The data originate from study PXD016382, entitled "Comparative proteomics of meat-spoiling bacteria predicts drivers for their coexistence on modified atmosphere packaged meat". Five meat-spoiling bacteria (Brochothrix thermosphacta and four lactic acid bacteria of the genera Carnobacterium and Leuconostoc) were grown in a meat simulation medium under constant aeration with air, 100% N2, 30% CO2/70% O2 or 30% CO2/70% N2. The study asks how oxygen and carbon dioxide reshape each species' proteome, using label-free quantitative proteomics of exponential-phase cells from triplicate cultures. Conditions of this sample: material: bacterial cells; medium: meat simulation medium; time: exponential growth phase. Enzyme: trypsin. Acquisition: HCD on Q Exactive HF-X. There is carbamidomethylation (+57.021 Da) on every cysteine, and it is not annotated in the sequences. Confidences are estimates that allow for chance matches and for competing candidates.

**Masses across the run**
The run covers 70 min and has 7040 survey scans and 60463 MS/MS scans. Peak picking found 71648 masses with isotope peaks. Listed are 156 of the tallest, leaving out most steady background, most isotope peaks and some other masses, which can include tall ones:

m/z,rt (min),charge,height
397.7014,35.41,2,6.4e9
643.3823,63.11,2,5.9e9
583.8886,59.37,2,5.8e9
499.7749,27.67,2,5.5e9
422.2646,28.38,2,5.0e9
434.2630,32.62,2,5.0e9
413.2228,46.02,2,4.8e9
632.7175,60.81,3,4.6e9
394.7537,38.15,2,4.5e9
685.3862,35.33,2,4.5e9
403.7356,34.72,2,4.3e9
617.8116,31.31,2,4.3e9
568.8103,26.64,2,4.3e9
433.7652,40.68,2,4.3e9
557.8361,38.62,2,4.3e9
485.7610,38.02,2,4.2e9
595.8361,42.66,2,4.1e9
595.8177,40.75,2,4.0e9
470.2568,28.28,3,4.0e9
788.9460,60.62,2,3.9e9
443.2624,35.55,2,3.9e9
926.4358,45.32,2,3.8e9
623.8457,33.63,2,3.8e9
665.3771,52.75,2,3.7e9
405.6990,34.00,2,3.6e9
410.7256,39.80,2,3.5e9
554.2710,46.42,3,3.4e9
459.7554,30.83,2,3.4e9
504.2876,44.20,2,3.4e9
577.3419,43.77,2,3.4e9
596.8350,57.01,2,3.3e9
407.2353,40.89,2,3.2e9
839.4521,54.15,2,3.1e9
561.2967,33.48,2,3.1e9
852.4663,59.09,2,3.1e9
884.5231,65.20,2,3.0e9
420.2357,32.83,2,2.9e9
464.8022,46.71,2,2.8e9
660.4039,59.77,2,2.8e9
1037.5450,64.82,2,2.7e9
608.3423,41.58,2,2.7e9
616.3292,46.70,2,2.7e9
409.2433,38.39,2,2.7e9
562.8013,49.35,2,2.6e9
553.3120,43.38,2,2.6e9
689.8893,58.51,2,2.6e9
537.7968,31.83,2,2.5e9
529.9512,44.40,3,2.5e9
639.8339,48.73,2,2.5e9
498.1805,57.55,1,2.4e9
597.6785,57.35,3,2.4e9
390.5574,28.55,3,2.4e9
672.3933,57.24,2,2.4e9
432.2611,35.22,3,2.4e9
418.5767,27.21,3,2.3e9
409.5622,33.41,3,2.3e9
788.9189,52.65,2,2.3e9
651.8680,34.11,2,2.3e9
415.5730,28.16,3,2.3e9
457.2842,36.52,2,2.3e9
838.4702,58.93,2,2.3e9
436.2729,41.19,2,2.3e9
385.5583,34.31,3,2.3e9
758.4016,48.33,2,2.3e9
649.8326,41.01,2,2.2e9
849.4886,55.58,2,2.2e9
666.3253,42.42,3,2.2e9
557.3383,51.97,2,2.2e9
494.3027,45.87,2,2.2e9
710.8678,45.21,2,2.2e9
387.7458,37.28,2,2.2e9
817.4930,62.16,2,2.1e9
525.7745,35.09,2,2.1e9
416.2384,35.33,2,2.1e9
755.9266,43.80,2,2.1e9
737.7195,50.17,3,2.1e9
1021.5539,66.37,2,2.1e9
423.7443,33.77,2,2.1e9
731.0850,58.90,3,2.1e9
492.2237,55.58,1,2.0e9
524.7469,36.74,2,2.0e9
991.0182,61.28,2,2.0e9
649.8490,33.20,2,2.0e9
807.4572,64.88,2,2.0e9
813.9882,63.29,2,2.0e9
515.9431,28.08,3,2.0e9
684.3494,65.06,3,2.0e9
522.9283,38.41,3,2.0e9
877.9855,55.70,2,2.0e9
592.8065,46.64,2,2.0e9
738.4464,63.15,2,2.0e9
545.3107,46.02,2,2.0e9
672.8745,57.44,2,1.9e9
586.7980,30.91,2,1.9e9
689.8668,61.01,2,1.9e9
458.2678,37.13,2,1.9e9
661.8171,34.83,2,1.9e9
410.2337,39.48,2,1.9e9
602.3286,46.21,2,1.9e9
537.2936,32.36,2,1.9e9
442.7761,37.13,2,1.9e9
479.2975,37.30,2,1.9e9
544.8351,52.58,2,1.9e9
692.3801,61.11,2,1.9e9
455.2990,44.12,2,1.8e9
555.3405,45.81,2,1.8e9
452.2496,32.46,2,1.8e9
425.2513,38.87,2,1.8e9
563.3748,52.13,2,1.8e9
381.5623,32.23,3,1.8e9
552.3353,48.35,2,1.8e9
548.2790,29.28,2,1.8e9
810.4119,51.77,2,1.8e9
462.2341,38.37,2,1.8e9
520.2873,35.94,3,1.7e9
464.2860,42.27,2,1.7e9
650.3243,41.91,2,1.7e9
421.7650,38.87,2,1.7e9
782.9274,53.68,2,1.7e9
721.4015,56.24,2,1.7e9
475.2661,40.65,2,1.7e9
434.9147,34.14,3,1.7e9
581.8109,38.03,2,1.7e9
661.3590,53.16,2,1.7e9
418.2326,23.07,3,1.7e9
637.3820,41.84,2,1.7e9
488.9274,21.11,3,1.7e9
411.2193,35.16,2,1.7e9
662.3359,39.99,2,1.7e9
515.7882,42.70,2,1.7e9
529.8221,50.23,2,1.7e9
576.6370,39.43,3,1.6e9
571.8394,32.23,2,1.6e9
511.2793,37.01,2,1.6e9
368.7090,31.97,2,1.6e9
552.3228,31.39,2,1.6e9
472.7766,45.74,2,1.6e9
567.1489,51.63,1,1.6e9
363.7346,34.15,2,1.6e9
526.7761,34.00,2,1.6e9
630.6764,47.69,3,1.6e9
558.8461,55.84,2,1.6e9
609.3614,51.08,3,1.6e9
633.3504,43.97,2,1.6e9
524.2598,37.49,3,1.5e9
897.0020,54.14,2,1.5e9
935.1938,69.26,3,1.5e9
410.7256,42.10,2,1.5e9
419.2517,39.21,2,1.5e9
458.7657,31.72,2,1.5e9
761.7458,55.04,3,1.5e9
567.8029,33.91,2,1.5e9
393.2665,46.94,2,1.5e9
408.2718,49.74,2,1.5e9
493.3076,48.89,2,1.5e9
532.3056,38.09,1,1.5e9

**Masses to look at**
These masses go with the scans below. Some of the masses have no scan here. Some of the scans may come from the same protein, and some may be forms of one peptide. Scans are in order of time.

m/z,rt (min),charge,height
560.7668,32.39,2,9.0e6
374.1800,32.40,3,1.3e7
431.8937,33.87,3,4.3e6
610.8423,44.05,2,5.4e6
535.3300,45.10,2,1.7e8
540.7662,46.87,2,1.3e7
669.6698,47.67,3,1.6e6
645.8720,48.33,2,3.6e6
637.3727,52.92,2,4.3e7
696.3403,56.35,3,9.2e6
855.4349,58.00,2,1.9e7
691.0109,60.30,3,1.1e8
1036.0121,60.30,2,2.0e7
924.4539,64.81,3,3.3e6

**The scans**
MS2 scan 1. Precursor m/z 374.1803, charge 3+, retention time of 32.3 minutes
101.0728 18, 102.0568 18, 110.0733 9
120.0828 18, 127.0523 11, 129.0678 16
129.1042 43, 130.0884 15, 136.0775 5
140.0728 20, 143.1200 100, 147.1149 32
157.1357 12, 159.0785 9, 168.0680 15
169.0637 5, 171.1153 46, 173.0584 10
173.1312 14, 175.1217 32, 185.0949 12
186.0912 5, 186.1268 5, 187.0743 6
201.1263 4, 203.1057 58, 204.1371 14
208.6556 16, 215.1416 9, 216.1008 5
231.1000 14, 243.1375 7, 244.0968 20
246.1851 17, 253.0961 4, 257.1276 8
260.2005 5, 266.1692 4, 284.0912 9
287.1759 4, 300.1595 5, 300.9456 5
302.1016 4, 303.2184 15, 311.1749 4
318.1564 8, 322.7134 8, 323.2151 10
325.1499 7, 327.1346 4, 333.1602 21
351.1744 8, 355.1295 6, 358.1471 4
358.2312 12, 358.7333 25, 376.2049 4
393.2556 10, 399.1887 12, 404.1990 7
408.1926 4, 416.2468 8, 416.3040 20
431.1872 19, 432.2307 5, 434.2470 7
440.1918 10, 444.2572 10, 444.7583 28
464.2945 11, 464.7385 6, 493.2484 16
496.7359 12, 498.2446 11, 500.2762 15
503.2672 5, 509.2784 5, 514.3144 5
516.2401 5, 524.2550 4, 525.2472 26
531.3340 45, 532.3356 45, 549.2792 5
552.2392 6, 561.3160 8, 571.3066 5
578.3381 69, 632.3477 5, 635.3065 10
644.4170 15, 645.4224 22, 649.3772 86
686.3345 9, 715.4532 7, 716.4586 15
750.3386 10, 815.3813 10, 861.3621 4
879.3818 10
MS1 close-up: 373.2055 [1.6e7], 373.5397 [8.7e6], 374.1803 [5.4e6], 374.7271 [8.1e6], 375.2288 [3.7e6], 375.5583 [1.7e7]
Peaks accounted for: 147.1149 (y(1) +K); 204.1371 (y(2) +G); 351.1744 (y(3) +M(+15.99)); 498.2446 (y(4) +F); 635.3065 (y(5) +H); 318.1564 (y(5)++); 750.3386 (y(6) +D); 879.3818 (y(7) +E); 440.1918 (y(7)++); 496.7359 (y(8)++ +L); 525.2472 (y(9)++ +G); 129.0678 (b(2) +AG); 129.1042 (y(1)-H2O); 130.0884 (y(1)-NH3); 186.1268 (y(2)-H2O); 287.1759 (y(3)-CH4SO); 434.2470 (y(4)-CH4SO); 571.3066 (y(5)-CH4SO); 686.3345 (y(6)-CH4SO); 815.3813 (y(7)-CH4SO); 861.3621 (y(7)-H2O); 408.1926 (y(7)-CH4SO++); 431.1872 (y(7)-H2O++); 464.7385 (y(8)-CH4SO++); 493.2484 (y(9)-CH4SO++); 516.2401 (y(9)-H2O++); 101.0728 (a(2)); 102.0568 (imm(E)); 110.0733 (imm(H)); 120.0828 (imm(F))
Possible peptides:
1. AGLEDHFM(+15.99)GK - 99%
Protein: Ethanolamine ammonia-lyase large subunit (eutB, A0A1D2LK93)
Another precursor seems to contribute: VANAFVK, charge 2, m/z 374.73; its peaks: 171.1153 (b(2)); 246.1851 (y(2)); 393.2556 (y(3)); 464.2945 (y(4)); 503.2672 (b(5)); 578.3381 (y(5)); 649.3772 (y(6))

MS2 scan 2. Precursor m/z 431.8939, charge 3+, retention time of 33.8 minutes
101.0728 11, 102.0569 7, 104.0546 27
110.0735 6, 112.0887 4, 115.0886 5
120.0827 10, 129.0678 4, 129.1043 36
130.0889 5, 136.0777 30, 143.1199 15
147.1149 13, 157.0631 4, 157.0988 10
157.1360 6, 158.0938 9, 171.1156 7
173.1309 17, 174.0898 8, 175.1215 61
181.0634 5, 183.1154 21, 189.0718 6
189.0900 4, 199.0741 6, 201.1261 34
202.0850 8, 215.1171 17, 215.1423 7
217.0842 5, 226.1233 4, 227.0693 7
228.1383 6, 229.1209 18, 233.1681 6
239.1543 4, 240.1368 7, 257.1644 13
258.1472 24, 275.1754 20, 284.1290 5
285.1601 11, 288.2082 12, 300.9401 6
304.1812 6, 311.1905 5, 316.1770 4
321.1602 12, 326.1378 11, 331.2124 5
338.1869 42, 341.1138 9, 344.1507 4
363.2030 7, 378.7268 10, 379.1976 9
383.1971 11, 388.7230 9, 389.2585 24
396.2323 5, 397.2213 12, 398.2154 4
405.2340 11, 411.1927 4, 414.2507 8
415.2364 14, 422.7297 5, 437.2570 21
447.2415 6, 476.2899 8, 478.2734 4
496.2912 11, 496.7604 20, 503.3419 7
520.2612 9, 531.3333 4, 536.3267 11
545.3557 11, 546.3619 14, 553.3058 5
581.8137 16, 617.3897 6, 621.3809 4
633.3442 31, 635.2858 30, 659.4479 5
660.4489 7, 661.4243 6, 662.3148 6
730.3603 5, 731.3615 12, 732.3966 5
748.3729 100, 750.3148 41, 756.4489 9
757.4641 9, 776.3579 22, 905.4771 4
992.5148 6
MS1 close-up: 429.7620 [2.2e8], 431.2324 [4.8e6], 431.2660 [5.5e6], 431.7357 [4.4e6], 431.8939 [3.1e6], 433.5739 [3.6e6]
Peaks accounted for: 175.1215 (y(1) +R); 363.2030 (y(3) +TS); 476.2899 (y(4) +L); 331.2124 (y(6)++ +GK); 388.7230 (y(7)++ +N(+0.98)); 905.4771 (y(8) +E); 992.5148 (y(9) +S); 496.7604 (y(9)++); 553.3058 (y(10)++ +L); 581.8137 (y(11)++ +G); 189.0718 (b(2) +MG); 158.0938 (y(1)-NH3); 102.0569 (imm(E)); 104.0546 (imm(M)); 112.0887 (imm(R-NH3))
Possible peptides:
1. MGLSEN(+0.98)GKLTSR - 90%
Protein: Ethanolamine ammonia-lyase large subunit (eutB, A0A1D2LK93)

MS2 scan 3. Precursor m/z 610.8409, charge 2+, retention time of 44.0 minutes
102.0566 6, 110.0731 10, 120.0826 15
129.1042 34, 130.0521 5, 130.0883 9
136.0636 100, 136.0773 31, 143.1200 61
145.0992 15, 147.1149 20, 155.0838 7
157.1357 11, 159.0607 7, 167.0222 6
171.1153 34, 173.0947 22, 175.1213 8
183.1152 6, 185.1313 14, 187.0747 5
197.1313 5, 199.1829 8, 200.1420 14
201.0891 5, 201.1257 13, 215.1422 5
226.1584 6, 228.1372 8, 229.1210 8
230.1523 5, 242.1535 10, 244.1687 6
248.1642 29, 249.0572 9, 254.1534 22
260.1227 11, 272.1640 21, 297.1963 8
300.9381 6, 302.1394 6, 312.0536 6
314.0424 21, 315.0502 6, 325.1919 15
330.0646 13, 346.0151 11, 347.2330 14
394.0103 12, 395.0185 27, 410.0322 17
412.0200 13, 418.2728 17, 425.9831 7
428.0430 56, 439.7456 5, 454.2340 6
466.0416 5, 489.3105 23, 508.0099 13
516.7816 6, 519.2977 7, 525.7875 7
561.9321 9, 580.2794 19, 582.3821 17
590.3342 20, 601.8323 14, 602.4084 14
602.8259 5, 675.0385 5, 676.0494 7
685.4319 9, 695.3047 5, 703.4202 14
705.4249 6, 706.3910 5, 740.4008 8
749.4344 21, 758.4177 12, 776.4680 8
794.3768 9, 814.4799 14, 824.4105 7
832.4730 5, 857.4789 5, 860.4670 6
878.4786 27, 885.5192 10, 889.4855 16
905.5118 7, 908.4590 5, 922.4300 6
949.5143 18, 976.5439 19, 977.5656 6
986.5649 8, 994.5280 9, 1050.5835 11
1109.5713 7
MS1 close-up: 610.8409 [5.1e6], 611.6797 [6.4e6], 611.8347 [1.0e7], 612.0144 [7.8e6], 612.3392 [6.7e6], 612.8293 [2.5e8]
Peaks accounted for: 147.1149 (y(1) +K); 248.1642 (y(2) +T); 347.2330 (y(3) +V); 418.2728 (y(4) +A); 489.3105 (y(5) +A); 749.4344 (y(7) +M(+15.99)I); 878.4786 (y(8) +E); 439.7456 (y(8)++); 949.5143 (y(9) +A); 525.7875 (y(10)++ +T); 171.1153 (b(2) +GL); 272.1640 (b(3) +T); 129.1042 (y(1)-H2O); 130.0883 (y(1)-NH3); 230.1523 (y(2)-H2O); 685.4319 (y(7)-CH4SO); 814.4799 (y(8)-CH4SO); 860.4670 (y(8)-H2O); 885.5192 (y(9)-CH4SO); 986.5649 (y(10)-CH4SO); 516.7816 (y(10)-H2O++); 254.1534 (b(3)-H2O); 325.1919 (b(4)-H2O); 454.2340 (b(5)-H2O); 143.1200 (a(2)); 244.1687 (a(3)); 601.8323 (p-H2O++); 242.1535 (internal AAV); 302.1394 (internal TAE); 102.0566 (imm(E))
Possible peptides:
1. GLTAEM(+15.99)IAAVTK - 99%
Protein: Ethanolamine ammonia-lyase large subunit (eutB, A0A1D2LK93)
Another precursor seems to contribute: LGYGEIATVSGR, charge 2, m/z 611.83; its peaks: 175.1213 (y(1)); 519.2977 (y(5)); 590.3342 (y(6)); 703.4202 (y(7)); 889.4855 (y(9)); 1109.5713 (y(11))

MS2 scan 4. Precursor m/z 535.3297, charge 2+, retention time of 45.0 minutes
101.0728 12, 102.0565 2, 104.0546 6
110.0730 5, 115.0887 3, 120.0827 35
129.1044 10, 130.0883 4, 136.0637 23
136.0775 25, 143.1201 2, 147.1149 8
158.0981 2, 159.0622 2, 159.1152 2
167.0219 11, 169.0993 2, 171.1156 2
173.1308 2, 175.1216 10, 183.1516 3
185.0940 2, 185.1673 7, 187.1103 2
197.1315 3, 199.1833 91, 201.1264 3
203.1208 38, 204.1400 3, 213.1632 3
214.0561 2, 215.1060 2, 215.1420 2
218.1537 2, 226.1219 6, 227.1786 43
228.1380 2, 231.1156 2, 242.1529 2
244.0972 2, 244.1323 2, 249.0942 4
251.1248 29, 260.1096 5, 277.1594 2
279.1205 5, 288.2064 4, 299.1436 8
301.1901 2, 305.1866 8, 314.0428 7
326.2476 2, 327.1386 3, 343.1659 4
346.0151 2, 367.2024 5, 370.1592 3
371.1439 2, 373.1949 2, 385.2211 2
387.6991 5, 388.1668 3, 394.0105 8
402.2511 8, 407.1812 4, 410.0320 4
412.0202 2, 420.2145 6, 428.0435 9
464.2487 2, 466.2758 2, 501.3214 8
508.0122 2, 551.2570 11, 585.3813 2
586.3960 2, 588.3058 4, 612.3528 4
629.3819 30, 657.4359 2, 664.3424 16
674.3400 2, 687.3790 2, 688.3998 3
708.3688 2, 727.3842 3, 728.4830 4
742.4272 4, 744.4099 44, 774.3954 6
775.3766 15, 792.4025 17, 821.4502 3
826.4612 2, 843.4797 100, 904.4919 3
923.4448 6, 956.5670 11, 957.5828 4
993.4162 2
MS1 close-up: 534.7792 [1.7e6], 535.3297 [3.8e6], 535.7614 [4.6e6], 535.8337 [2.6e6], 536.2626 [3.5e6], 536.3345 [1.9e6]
Peaks accounted for: 175.1216 (y(1) +R); 288.2064 (y(2) +L); 402.2511 (y(3) +N); 501.3214 (y(4) +V); 629.3819 (y(5) +Q); 744.4099 (y(6) +D); 843.4797 (y(7) +V); 956.5670 (y(8) +I); 227.1786 (b(2) +II); 326.2476 (b(3) +V); 385.2211 (y(3)-NH3); 612.3528 (y(5)-NH3); 727.3842 (y(6)-NH3); 826.4612 (y(7)-NH3); 199.1833 (a(2)); 185.1673 (internal IV-CO); 187.1103 (internal VD-CO); 213.1632 (internal IV); 215.1060 (internal VD); 228.1380 (internal QV); 244.0972 (internal DQ); 343.1659 (internal VDQ); 101.0728 (imm(Q))
Possible peptides:
1. IIVDQVNLR - 99%
Protein: Ethanolamine ammonia-lyase large subunit (eutB, A0A1D2LK93)
Another precursor seems to contribute: FMQLMDSAK, charge 2, m/z 535.76; its peaks: 147.1149 (y(1)); 218.1537 (y(2)); 279.1205 (b(2)); 305.1866 (y(3)); 407.1812 (b(3)); 420.2145 (y(4)); 551.2570 (y(5)); 664.3424 (y(6)); 792.4025 (y(7)); 923.4448 (y(8))

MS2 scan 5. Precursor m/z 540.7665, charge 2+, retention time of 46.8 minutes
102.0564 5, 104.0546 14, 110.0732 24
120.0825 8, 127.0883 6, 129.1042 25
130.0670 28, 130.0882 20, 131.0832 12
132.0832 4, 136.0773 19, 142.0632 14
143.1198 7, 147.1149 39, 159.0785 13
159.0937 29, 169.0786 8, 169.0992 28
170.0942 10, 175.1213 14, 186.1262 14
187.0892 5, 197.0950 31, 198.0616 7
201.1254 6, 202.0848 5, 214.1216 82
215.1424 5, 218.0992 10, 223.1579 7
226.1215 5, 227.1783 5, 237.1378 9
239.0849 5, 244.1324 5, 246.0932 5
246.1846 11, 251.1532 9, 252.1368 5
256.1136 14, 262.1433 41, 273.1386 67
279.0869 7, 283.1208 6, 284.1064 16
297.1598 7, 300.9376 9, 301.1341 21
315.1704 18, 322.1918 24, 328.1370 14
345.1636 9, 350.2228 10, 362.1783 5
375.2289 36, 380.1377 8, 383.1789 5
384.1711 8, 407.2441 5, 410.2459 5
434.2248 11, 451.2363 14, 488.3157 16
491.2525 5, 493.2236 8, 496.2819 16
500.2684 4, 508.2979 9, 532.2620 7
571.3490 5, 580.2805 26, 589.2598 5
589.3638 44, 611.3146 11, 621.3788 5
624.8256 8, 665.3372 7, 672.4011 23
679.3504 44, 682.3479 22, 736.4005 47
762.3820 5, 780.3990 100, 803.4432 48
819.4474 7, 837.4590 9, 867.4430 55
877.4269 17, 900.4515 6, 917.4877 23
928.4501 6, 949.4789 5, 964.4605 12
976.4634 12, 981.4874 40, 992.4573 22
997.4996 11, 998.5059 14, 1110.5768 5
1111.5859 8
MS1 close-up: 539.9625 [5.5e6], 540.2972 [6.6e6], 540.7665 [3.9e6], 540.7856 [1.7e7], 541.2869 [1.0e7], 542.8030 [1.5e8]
Peaks accounted for: 175.1213 (y(1) +R); 322.1918 (y(2) +F); 451.2363 (y(3) +E); 580.2805 (y(4) +E); 679.3504 (y(5) +V); 780.3990 (y(6) +T); 301.1341 (b(2) +NW); 762.3820 (y(6)-H2O); 283.1208 (b(2)-H2O); 284.1064 (b(2)-NH3); 384.1711 (b(3)-H2O); 273.1386 (a(2)); 102.0564 (imm(E)); 120.0825 (imm(F)); 159.0937 (imm(W))
Possible peptides:
1. NWTVEEFR - 99%
Protein: Ethanolamine ammonia-lyase large subunit (eutB, A0A1D2LK93)
Another precursor seems to contribute: TGLVHISEVADSYVK, charge 3, m/z 539.96; its peaks: 147.1149 (y(1)); 159.0785 (b(2)); 246.1846 (y(2)); 496.2819 (y(4)); 508.2979 (b(5)); 611.3146 (y(5)); 621.3788 (b(6)); 682.3479 (y(6)); 837.4590 (b(8)); 997.4996 (y(9)); 1110.5768 (y(10))

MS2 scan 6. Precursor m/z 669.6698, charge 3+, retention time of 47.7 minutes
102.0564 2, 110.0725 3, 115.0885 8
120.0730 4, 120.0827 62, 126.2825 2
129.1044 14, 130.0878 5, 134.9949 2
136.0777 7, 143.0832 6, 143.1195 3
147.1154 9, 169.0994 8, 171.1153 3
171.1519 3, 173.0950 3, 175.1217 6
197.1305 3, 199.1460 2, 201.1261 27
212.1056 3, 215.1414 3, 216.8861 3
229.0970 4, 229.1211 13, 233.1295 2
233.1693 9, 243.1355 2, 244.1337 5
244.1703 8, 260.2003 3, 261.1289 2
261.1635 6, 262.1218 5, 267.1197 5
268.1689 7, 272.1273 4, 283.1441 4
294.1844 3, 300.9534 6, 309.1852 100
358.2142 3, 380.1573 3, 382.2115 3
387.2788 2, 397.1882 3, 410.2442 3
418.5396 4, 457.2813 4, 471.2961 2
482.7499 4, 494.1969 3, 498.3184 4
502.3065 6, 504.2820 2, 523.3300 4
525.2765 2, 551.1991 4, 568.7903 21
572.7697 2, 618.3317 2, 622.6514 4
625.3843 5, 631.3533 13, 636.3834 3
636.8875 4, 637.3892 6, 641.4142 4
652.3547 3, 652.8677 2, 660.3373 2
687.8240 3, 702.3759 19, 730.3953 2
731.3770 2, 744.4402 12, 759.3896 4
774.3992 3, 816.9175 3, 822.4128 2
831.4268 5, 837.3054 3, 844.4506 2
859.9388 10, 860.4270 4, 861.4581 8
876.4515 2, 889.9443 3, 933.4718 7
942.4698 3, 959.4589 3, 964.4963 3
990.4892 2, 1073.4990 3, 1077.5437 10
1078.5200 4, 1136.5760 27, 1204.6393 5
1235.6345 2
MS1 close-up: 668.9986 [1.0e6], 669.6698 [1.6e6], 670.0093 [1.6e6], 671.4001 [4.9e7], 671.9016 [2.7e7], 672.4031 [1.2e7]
Peaks accounted for: 175.1217 (y(1) +R); 504.2820 (y(4) +EVT); 876.4515 (y(7) +EKD); 1136.5760 (y(9) +PY); 568.7903 (y(9)++); 1235.6345 (y(10) +V); 618.3317 (y(10)++); 702.3759 (y(12)++ +PA); 759.3896 (y(13)++ +N); 889.9443 (y(15)++ +FN); 229.1211 (b(2) +DL); 358.2142 (y(3)-NH3); 244.1337 (y(4)-NH3++); 730.3953 (y(6)-NH3); 201.1261 (a(2)); 268.1689 (internal PAV); 283.1441 (internal NPA); 382.2115 (internal NPAV); 397.1882 (internal NNPA); 102.0564 (imm(E)); 120.0827 (imm(F)); 136.0777 (imm(Y))
Possible peptides:
1. DLFNNPAVPYEKDEVTR - 90%
Protein: Ethanolamine ammonia-lyase large subunit (eutB, A0A1D2LK93)

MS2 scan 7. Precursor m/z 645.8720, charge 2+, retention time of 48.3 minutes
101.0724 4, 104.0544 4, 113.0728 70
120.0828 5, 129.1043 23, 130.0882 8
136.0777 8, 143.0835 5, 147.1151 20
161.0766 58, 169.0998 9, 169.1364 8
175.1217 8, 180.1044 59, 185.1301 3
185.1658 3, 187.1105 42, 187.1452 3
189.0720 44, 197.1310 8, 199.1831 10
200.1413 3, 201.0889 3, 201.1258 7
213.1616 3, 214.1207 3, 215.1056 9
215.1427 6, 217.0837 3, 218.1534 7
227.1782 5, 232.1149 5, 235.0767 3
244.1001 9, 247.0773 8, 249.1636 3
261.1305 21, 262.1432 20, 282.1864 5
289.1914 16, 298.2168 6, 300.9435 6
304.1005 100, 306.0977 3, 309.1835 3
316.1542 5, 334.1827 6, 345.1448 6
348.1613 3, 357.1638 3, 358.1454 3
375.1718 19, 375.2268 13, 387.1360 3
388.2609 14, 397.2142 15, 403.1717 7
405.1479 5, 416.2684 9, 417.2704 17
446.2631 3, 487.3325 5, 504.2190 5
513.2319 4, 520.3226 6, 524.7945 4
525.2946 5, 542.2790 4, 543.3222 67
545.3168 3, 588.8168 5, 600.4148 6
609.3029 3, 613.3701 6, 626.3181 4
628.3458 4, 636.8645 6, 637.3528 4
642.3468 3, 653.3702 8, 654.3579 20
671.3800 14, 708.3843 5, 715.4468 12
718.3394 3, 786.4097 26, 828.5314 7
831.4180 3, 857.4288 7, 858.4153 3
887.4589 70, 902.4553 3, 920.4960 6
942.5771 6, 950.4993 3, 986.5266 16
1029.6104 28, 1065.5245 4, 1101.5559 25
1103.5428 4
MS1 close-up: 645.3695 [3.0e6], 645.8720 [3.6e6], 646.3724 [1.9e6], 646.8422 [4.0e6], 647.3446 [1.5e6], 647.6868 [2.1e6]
Peaks accounted for: 147.1151 (y(1) +K); 218.1534 (y(2) +A); 289.1914 (y(3) +A); 388.2609 (y(4) +V); 487.3325 (y(5) +V); 600.4148 (y(6) +L); 715.4468 (y(7) +D); 828.5314 (y(8) +L); 942.5771 (y(9) +N); 1029.6104 (y(10) +S); 261.1305 (b(2) +LM(+15.99)); 348.1613 (b(3) +S); 129.1043 (y(1)-H2O); 130.0882 (y(1)-NH3); 200.1413 (y(2)-H2O); 201.1258 (y(2)-NH3); 197.1310 (b(2)-CH4SO); 613.3701 (p-CH4SO++); 104.0544 (imm(M))
Possible peptides:
1. LM(+15.99)SNLDLVVAAK with an M+1 precursor - 90%
Protein: Ethanolamine ammonia-lyase large subunit (eutB, A0A1D2LK93)

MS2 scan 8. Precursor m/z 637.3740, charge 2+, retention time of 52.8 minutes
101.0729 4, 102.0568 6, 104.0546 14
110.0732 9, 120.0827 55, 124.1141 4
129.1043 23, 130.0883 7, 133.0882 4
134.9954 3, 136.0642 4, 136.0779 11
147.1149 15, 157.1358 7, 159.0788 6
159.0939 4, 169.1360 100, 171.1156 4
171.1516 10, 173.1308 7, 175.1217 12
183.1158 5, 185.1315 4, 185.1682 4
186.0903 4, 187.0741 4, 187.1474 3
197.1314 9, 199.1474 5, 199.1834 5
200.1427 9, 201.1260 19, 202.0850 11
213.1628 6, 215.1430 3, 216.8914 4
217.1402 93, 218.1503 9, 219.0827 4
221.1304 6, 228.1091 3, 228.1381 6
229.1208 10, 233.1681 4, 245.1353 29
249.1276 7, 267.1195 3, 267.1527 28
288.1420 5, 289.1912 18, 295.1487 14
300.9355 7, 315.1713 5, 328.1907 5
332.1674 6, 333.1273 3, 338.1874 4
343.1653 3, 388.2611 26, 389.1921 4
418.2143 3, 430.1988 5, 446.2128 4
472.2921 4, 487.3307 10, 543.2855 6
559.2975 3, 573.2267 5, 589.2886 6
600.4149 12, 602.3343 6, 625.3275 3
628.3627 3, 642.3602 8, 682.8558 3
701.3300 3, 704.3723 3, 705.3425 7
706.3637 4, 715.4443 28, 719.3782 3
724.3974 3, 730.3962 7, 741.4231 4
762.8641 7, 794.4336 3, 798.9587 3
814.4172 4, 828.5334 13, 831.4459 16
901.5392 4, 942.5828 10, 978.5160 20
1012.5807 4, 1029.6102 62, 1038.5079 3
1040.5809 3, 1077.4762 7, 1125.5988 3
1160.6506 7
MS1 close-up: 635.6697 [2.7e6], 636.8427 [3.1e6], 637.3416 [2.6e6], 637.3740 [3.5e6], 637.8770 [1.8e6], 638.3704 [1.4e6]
Peaks accounted for: 147.1149 (y(1) +K); 218.1503 (y(2) +A); 289.1912 (y(3) +A); 388.2611 (y(4) +V); 487.3307 (y(5) +V); 600.4149 (y(6) +L); 715.4443 (y(7) +D); 828.5334 (y(8) +L); 942.5828 (y(9) +N); 1029.6102 (y(10) +S); 1160.6506 (y(11) +M); 245.1353 (b(2) +LM); 332.1674 (b(3) +S); 446.2128 (b(4) +N); 559.2975 (b(5) +L); 129.1043 (y(1)-H2O); 130.0883 (y(1)-NH3); 200.1427 (y(2)-H2O); 201.1260 (y(2)-NH3); 1012.5807 (y(10)-NH3); 217.1402 (a(2)); 418.2143 (a(4)); 628.3627 (p-H2O++); 315.1713 (internal SNL); 328.1907 (internal DLV); 333.1273 (internal MSN); 343.1653 (internal NLD); 430.1988 (internal SNLD); 104.0546 (imm(M))
Possible peptides:
1. LMSNLDLVVAAK - 99%
Protein: Ethanolamine ammonia-lyase large subunit (eutB, A0A1D2LK93)
Another precursor seems to contribute: FFFTQNALER, charge 2, m/z 636.83; its peaks: 175.1217 (y(1)); 295.1487 (b(2)); 602.3343 (y(5)); 730.3962 (y(6)); 831.4459 (y(7)); 978.5160 (y(8))

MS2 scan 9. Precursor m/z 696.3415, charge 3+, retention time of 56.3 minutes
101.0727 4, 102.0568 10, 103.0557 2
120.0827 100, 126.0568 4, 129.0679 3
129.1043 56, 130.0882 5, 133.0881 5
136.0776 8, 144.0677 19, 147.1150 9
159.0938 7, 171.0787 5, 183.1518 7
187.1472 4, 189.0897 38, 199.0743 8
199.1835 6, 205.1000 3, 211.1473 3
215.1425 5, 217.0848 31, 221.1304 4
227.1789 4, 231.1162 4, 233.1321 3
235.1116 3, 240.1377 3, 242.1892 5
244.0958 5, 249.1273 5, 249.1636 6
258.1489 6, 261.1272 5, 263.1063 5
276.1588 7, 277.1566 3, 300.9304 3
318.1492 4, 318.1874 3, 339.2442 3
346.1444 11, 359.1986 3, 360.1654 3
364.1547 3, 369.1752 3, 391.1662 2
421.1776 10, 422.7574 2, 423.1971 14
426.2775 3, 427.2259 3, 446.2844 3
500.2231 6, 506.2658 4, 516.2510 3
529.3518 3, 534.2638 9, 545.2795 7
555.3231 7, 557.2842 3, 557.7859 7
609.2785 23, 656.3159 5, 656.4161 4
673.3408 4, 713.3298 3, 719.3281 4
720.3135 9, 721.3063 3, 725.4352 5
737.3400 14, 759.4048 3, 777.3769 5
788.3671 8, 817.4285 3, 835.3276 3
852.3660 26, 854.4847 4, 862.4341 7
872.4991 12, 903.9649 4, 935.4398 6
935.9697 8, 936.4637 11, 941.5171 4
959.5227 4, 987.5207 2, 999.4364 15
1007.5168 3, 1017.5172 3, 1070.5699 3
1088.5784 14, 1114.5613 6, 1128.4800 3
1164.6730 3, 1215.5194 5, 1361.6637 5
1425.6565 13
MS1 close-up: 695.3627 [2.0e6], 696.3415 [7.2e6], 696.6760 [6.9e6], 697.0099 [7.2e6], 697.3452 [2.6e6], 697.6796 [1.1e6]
Peaks accounted for: 147.1150 (y(1) +K); 276.1588 (y(2) +E); 423.1971 (y(3) +M(+15.99)); 609.2785 (y(4) +W); 737.3400 (y(5) +Q); 369.1752 (y(5)++); 852.3660 (y(6) +D); 999.4364 (y(7) +F); 500.2231 (y(7)++); 1128.4800 (y(8) +E); 1215.5194 (y(9) +S); 1425.6565 (y(11) +PI); 713.3298 (y(11)++); 777.3769 (y(12)++ +K); 862.4341 (y(14)++ +GL); 935.9697 (y(15)++ +F); 217.0848 (b(2) +DT); 364.1547 (b(3) +F); 421.1776 (b(4) +G); 534.2638 (b(5) +L); 872.4991 (b(8) +KPI); 1088.5784 (b(10) +SE); 129.1043 (y(1)-H2O); 130.0882 (y(1)-NH3); 258.1489 (y(2)-H2O); 359.1986 (y(3)-CH4SO); 545.2795 (y(4)-CH4SO); 673.3408 (y(5)-CH4SO); 719.3281 (y(5)-H2O); 720.3135 (y(5)-NH3); 360.1654 (y(5)-H2O++); 788.3671 (y(6)-CH4SO); 935.4398 (y(7)-CH4SO); 1361.6637 (y(11)-CH4SO); 903.9649 (y(15)-CH4SO++); 199.0743 (b(2)-H2O); 346.1444 (b(3)-H2O); 516.2510 (b(5)-H2O); 854.4847 (b(8)-H2O); 941.5171 (b(9)-H2O); 1070.5699 (b(10)-H2O); 189.0897 (a(2)); 506.2658 (a(5)); 183.1518 (internal PI-CO); 205.1000 (internal FG); 211.1473 (internal PI); 221.1304 (internal TF-CO); 231.1162 (internal TF-H2O); 235.1116 (internal FD-CO); 242.1892 (internal LK); 244.0958 (internal DQ); 249.1273 (internal TF); 263.1063 (internal FD); 318.1874 (internal FGL); 339.2442 (internal LKP); 391.1662 (internal FDQ); 426.2775 (internal KPIS); 427.2259 (internal PISE); 446.2844 (internal FGLK); 101.0727 (imm(Q)); 102.0568 (imm(E)); 120.0827 (imm(F)); 159.0938 (imm(W)); 936.4637 (y(15)++ 13C)
Possible peptides:
1. DTFGLKPISEFDQWM(+15.99)EK - 99%
Protein: Ethanolamine ammonia-lyase large subunit (eutB, A0A1D2LK93)

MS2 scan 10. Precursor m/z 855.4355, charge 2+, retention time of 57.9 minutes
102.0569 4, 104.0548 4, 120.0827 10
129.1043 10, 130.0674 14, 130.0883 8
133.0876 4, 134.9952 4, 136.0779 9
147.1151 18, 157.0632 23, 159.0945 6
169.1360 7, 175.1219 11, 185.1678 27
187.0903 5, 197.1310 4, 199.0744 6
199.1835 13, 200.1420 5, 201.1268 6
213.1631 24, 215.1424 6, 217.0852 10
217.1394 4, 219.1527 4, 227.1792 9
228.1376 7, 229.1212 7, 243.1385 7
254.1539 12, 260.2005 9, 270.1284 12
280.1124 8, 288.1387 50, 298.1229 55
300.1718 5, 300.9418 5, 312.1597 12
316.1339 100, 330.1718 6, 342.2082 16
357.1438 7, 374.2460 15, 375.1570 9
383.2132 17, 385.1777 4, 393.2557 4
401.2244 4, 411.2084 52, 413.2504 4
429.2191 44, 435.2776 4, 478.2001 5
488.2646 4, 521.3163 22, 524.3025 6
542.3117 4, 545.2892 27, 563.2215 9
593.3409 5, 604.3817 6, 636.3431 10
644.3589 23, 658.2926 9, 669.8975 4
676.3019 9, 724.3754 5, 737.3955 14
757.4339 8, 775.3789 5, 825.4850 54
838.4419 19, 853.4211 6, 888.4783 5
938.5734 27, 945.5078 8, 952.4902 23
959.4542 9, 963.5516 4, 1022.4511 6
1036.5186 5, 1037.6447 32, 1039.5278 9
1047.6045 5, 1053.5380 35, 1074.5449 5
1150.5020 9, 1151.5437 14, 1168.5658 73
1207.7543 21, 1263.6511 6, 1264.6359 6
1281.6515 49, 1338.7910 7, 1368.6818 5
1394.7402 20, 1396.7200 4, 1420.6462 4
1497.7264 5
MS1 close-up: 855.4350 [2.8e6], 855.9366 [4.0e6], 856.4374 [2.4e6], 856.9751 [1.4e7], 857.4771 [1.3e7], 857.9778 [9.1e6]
Peaks accounted for: 147.1151 (y(1) +K); 260.2005 (y(2) +I); 374.2460 (y(3) +N); 521.3163 (y(4) +F); 636.3431 (y(5) +D); 737.3955 (y(6) +T); 838.4419 (y(7) +T); 952.4902 (y(8) +N); 1053.5380 (y(9) +T); 1168.5658 (y(10) +D); 1281.6515 (y(11) +L); 1394.7402 (y(12) +L); 316.1339 (b(2) +EW); 429.2191 (b(3) +L); 129.1043 (y(1)-H2O); 130.0883 (y(1)-NH3); 1036.5186 (y(9)-NH3); 1151.5437 (y(10)-NH3); 1263.6511 (y(11)-H2O); 1264.6359 (y(11)-NH3); 298.1229 (b(2)-H2O); 411.2084 (b(3)-H2O); 102.0569 (a(1)); 288.1387 (a(2)); 401.2244 (a(3)); 199.0744 (internal DT-H2O); 199.1835 (internal LL-CO); 200.1420 (internal NI-CO); 201.1268 (internal LD-CO); 217.0852 (internal DT); 227.1792 (internal LL); 228.1376 (internal NI); 229.1212 (internal LD); 312.1597 (internal LDT-H2O); 330.1718 (internal LDT); 478.2001 (internal TDFN); 120.0827 (imm(F)); 159.0945 (imm(W))
Possible peptides:
1. EWLLDTNTTDFNIK - 99%
Protein: Ethanolamine ammonia-lyase large subunit (eutB, A0A1D2LK93)
Another precursor seems to contribute: VIESLESVEMAEFVK, charge 2, m/z 855.45; its peaks: 213.1631 (b(2)); 342.2082 (b(3)); 393.2557 (y(3)); 593.3409 (y(5)); 853.4211 (y(7)); 1039.5278 (y(9))

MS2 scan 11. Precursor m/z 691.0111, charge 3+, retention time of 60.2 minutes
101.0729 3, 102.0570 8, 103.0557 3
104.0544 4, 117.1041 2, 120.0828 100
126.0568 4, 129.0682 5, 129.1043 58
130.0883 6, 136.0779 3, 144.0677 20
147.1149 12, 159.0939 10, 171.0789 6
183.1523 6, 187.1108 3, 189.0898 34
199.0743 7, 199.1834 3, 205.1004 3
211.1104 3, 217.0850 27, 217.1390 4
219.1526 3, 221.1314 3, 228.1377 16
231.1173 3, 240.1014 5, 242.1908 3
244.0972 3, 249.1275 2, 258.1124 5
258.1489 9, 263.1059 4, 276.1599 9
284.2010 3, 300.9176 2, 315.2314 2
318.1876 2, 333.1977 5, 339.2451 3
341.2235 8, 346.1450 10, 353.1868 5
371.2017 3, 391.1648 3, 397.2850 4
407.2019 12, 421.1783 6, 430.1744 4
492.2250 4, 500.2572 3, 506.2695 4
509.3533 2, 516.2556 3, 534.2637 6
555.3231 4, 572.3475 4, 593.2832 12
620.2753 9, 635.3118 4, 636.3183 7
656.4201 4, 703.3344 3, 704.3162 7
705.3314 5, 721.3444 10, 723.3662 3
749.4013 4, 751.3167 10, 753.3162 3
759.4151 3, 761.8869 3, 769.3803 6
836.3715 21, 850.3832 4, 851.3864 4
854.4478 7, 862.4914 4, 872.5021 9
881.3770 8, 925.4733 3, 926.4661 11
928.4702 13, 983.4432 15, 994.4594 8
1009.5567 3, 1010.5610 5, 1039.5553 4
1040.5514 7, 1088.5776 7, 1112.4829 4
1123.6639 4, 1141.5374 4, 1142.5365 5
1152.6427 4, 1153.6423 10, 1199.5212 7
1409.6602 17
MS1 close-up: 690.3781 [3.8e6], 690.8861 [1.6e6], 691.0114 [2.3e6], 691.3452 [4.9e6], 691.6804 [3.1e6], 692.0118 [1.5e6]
Compared with scan 9, the neutral mass is about 15.99 Da lighter. Shared peaks include that scan's b(2), b(4), b(5), b(8), b(10), y(1) and y(2). Moved by the same mass: scan 9's y(3) to 407.2019, y(4) to 593.2832, y(5) to 721.3444, y(6) to 836.3715, y(7) to 983.4432.
Peaks accounted for: 147.1149 (y(1) +K); 276.1599 (y(2) +E); 407.2019 (y(3) +M); 593.2832 (y(4) +W); 721.3444 (y(5) +Q); 836.3715 (y(6) +D); 983.4432 (y(7) +F); 492.2250 (y(7)++); 1112.4829 (y(8) +E); 1199.5212 (y(9) +S); 1409.6602 (y(11) +PI); 705.3314 (y(11)++); 769.3803 (y(12)++ +K); 217.0850 (b(2) +DT); 421.1783 (b(4) +FG); 534.2637 (b(5) +L); 759.4151 (b(7) +KP); 872.5021 (b(8) +I); 1088.5776 (b(10) +SE); 129.1043 (y(1)-H2O); 130.0883 (y(1)-NH3); 258.1489 (y(2)-H2O); 703.3344 (y(5)-H2O); 704.3162 (y(5)-NH3); 199.0743 (b(2)-H2O); 346.1450 (b(3)-H2O); 516.2556 (b(5)-H2O); 371.2017 (b(7)-H2O++); 189.0898 (a(2)); 506.2695 (a(5)); 205.1004 (internal FG); 221.1314 (internal TF-CO); 231.1173 (internal TF-H2O); 242.1908 (internal LK); 244.0972 (internal DQ); 249.1275 (internal TF); 263.1059 (internal FD); 318.1876 (internal FGL); 339.2451 (internal LKP); 391.1648 (internal FDQ); 101.0729 (imm(Q)); 102.0570 (imm(E)); 104.0544 (imm(M)); 120.0828 (imm(F)); 159.0939 (imm(W))
Possible peptides:
1. DTFGLKPISEFDQWMEK - 99%
Protein: Ethanolamine ammonia-lyase large subunit (eutB, A0A1D2LK93)

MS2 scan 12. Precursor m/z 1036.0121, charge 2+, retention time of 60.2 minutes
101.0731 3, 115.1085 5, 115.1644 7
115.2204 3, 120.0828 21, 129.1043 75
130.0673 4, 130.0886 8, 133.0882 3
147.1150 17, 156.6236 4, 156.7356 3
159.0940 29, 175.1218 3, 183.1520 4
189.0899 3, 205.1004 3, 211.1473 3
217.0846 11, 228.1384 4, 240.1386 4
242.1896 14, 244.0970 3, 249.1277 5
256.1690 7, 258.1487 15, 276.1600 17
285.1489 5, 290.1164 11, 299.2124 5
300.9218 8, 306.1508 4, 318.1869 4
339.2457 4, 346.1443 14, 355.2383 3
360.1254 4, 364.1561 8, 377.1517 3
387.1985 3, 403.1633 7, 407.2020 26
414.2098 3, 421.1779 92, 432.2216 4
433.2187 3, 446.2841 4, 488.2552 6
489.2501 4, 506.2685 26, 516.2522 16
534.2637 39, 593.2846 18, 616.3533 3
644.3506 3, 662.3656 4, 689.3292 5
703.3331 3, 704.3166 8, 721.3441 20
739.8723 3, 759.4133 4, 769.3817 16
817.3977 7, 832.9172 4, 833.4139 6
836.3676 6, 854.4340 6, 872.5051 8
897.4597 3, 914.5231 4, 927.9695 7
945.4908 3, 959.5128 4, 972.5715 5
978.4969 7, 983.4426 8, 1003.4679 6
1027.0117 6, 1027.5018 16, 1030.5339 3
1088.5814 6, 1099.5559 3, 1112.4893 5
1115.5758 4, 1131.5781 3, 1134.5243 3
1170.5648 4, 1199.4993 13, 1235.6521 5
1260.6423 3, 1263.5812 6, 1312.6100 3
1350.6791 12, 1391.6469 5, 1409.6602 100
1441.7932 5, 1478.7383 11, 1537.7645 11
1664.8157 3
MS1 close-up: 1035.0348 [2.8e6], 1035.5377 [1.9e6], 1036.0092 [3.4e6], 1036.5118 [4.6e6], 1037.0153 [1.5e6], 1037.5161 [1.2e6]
Same neutral mass as scan 11, in a different charge state and at about the same time. Shared peaks include scan 11's y(3), y(4), y(5), y(6), y(7), y(8), y(11) and y(12)++.
Peaks accounted for: 147.1150 (y(1) +K); 276.1600 (y(2) +E); 407.2020 (y(3) +M); 593.2846 (y(4) +W); 721.3441 (y(5) +Q); 836.3676 (y(6) +D); 983.4426 (y(7) +F); 1112.4893 (y(8) +E); 1312.6100 (y(10) +IS); 1409.6602 (y(11) +P); 1537.7645 (y(12) +K); 769.3817 (y(12)++); 854.4340 (y(14)++ +GL); 927.9695 (y(15)++ +F); 978.4969 (y(16)++ +T); 217.0846 (b(2) +DT); 364.1561 (b(3) +F); 421.1779 (b(4) +G); 534.2637 (b(5) +L); 662.3656 (b(6) +K); 759.4133 (b(7) +P); 872.5051 (b(8) +I); 1088.5814 (b(10) +SE); 1235.6521 (b(11) +F); 1350.6791 (b(12) +D); 1478.7383 (b(13) +Q); 739.8723 (b(13)++); 1664.8157 (b(14) +W); 832.9172 (b(14)++); 129.1043 (y(1)-H2O); 130.0886 (y(1)-NH3); 258.1487 (y(2)-H2O); 703.3331 (y(5)-H2O); 704.3166 (y(5)-NH3); 1391.6469 (y(11)-H2O); 346.1443 (b(3)-H2O); 403.1633 (b(4)-H2O); 516.2522 (b(5)-H2O); 644.3506 (b(6)-H2O); 189.0899 (a(2)); 506.2685 (a(5)); 1027.0117 (p-H2O++); 1027.5018 (p-NH3++); 183.1520 (internal PI-CO); 205.1004 (internal FG); 211.1473 (internal PI); 242.1896 (internal LK); 244.0970 (internal DQ); 249.1277 (internal TF); 299.2124 (internal GLK); 306.1508 (internal TFG); 318.1869 (internal FGL); 339.2457 (internal LKP); 446.2841 (internal FGLK); 689.3292 (internal PISEFD); 101.0731 (imm(Q)); 120.0828 (imm(F)); 159.0940 (imm(W)); 833.4139 (b(14)++ 13C)
Possible peptides:
1. DTFGLKPISEFDQWMEK - 99%
Protein: Ethanolamine ammonia-lyase large subunit (eutB, A0A1D2LK93)

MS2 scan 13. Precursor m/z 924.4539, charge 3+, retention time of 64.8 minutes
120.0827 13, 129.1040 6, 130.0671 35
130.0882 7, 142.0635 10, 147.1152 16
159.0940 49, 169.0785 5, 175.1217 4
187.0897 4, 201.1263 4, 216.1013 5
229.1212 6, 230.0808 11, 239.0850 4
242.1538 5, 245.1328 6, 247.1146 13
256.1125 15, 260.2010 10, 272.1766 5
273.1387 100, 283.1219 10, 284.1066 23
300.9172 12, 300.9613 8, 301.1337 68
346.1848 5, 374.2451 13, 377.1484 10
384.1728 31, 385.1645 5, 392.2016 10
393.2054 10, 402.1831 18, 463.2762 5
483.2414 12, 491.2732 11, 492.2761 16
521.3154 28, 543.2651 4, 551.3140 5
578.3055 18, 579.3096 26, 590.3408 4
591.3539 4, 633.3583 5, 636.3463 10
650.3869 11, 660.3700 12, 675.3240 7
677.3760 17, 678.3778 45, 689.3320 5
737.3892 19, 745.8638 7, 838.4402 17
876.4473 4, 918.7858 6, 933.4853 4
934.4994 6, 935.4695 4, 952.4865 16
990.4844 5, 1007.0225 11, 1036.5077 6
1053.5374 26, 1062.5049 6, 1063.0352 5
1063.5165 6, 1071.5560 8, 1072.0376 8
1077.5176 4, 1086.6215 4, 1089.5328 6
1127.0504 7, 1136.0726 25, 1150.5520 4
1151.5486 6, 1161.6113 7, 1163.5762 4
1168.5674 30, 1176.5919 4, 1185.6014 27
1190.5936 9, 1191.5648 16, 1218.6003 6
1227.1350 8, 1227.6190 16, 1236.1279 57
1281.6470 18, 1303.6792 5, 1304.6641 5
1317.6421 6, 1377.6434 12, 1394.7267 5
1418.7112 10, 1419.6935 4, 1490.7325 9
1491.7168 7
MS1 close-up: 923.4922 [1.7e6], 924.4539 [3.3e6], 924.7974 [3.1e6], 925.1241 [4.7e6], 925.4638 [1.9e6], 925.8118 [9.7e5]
Relative to scan 10, the neutral mass is about 1061.48 Da heavier. The peaks in common include that scan's y(5), y(6), y(7), y(8), y(9), y(10), y(11) and y(12). Moved by the same mass: that scan's b(2) to 1377.6434 (b(10) here), b(3) to 1490.7325 (b(11) here).
Peaks accounted for: 147.1152 (y(1) +K); 260.2010 (y(2) +I); 374.2451 (y(3) +N); 521.3154 (y(4) +F); 636.3463 (y(5) +D); 737.3892 (y(6) +T); 838.4402 (y(7) +T); 952.4865 (y(8) +N); 1053.5374 (y(9) +T); 1168.5674 (y(10) +D); 1281.6470 (y(11) +L); 1394.7267 (y(12) +L); 933.4853 (y(15)++ +REW); 1007.0225 (y(16)++ +F); 1071.5560 (y(17)++ +E); 1136.0726 (y(18)++ +E); 1185.6014 (y(19)++ +V); 1236.1279 (y(20)++ +T); 301.1337 (b(2) +NW); 402.1831 (b(3) +T); 1062.5049 (b(8)); 1191.5648 (b(9) +E); 1377.6434 (b(10) +W); 689.3320 (b(10)++); 1490.7325 (b(11) +L); 745.8638 (b(11)++); 129.1040 (y(1)-H2O); 130.0882 (y(1)-NH3); 935.4695 (y(8)-NH3); 1036.5077 (y(9)-NH3); 1150.5520 (y(10)-H2O); 1151.5486 (y(10)-NH3); 1063.0352 (y(17)-NH3++); 1127.0504 (y(18)-H2O++); 1176.5919 (y(19)-H2O++); 1227.6190 (y(20)-NH3++); 283.1219 (b(2)-H2O); 284.1066 (b(2)-NH3); 384.1728 (b(3)-H2O); 483.2414 (b(4)-H2O); 273.1387 (a(2)); 918.7858 (p-NH3+++); 201.1263 (internal TV); 216.1013 (internal TN); 229.1212 (internal VE); 377.1484 (internal DFN); 120.0827 (imm(F)); 159.0940 (imm(W)); 1063.5165 (b(8) 13C)
Possible peptides:
1. NWTVEEFREWLLDTNTTDFNIK - 90%
Protein: Ethanolamine ammonia-lyase large subunit (eutB, A0A1D2LK93)

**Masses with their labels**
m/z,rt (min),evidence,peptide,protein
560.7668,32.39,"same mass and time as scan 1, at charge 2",AGLEDHFM(+15.99)GK,eutB
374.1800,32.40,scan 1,AGLEDHFM(+15.99)GK,eutB
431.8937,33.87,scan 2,MGLSEN(+0.98)GKLTSR,eutB
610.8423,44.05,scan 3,GLTAEM(+15.99)IAAVTK,eutB
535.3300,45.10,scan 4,IIVDQVNLR,eutB
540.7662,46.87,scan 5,NWTVEEFR,eutB
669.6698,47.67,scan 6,DLFNNPAVPYEKDEVTR,eutB
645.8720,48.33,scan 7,LM(+15.99)SNLDLVVAAK with an M+1 precursor,eutB
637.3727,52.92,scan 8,LMSNLDLVVAAK,eutB
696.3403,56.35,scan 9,DTFGLKPISEFDQWM(+15.99)EK,eutB
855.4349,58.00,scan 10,EWLLDTNTTDFNIK,eutB
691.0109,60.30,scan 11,DTFGLKPISEFDQWMEK,eutB
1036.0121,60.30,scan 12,DTFGLKPISEFDQWMEK,eutB
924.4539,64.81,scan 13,NWTVEEFREWLLDTNTTDFNIK,eutB

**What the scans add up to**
- Scans 1, 2, 3, 4, 5, 6, 7, 8, 9, 10, 11, 12 and 13: 10 peptides of Ethanolamine ammonia-lyase large subunit (eutB, A0A1D2LK93). These scans cover residues 58-83, 90-111, 116-139, 344-353 and 417-445 of its 454 residues.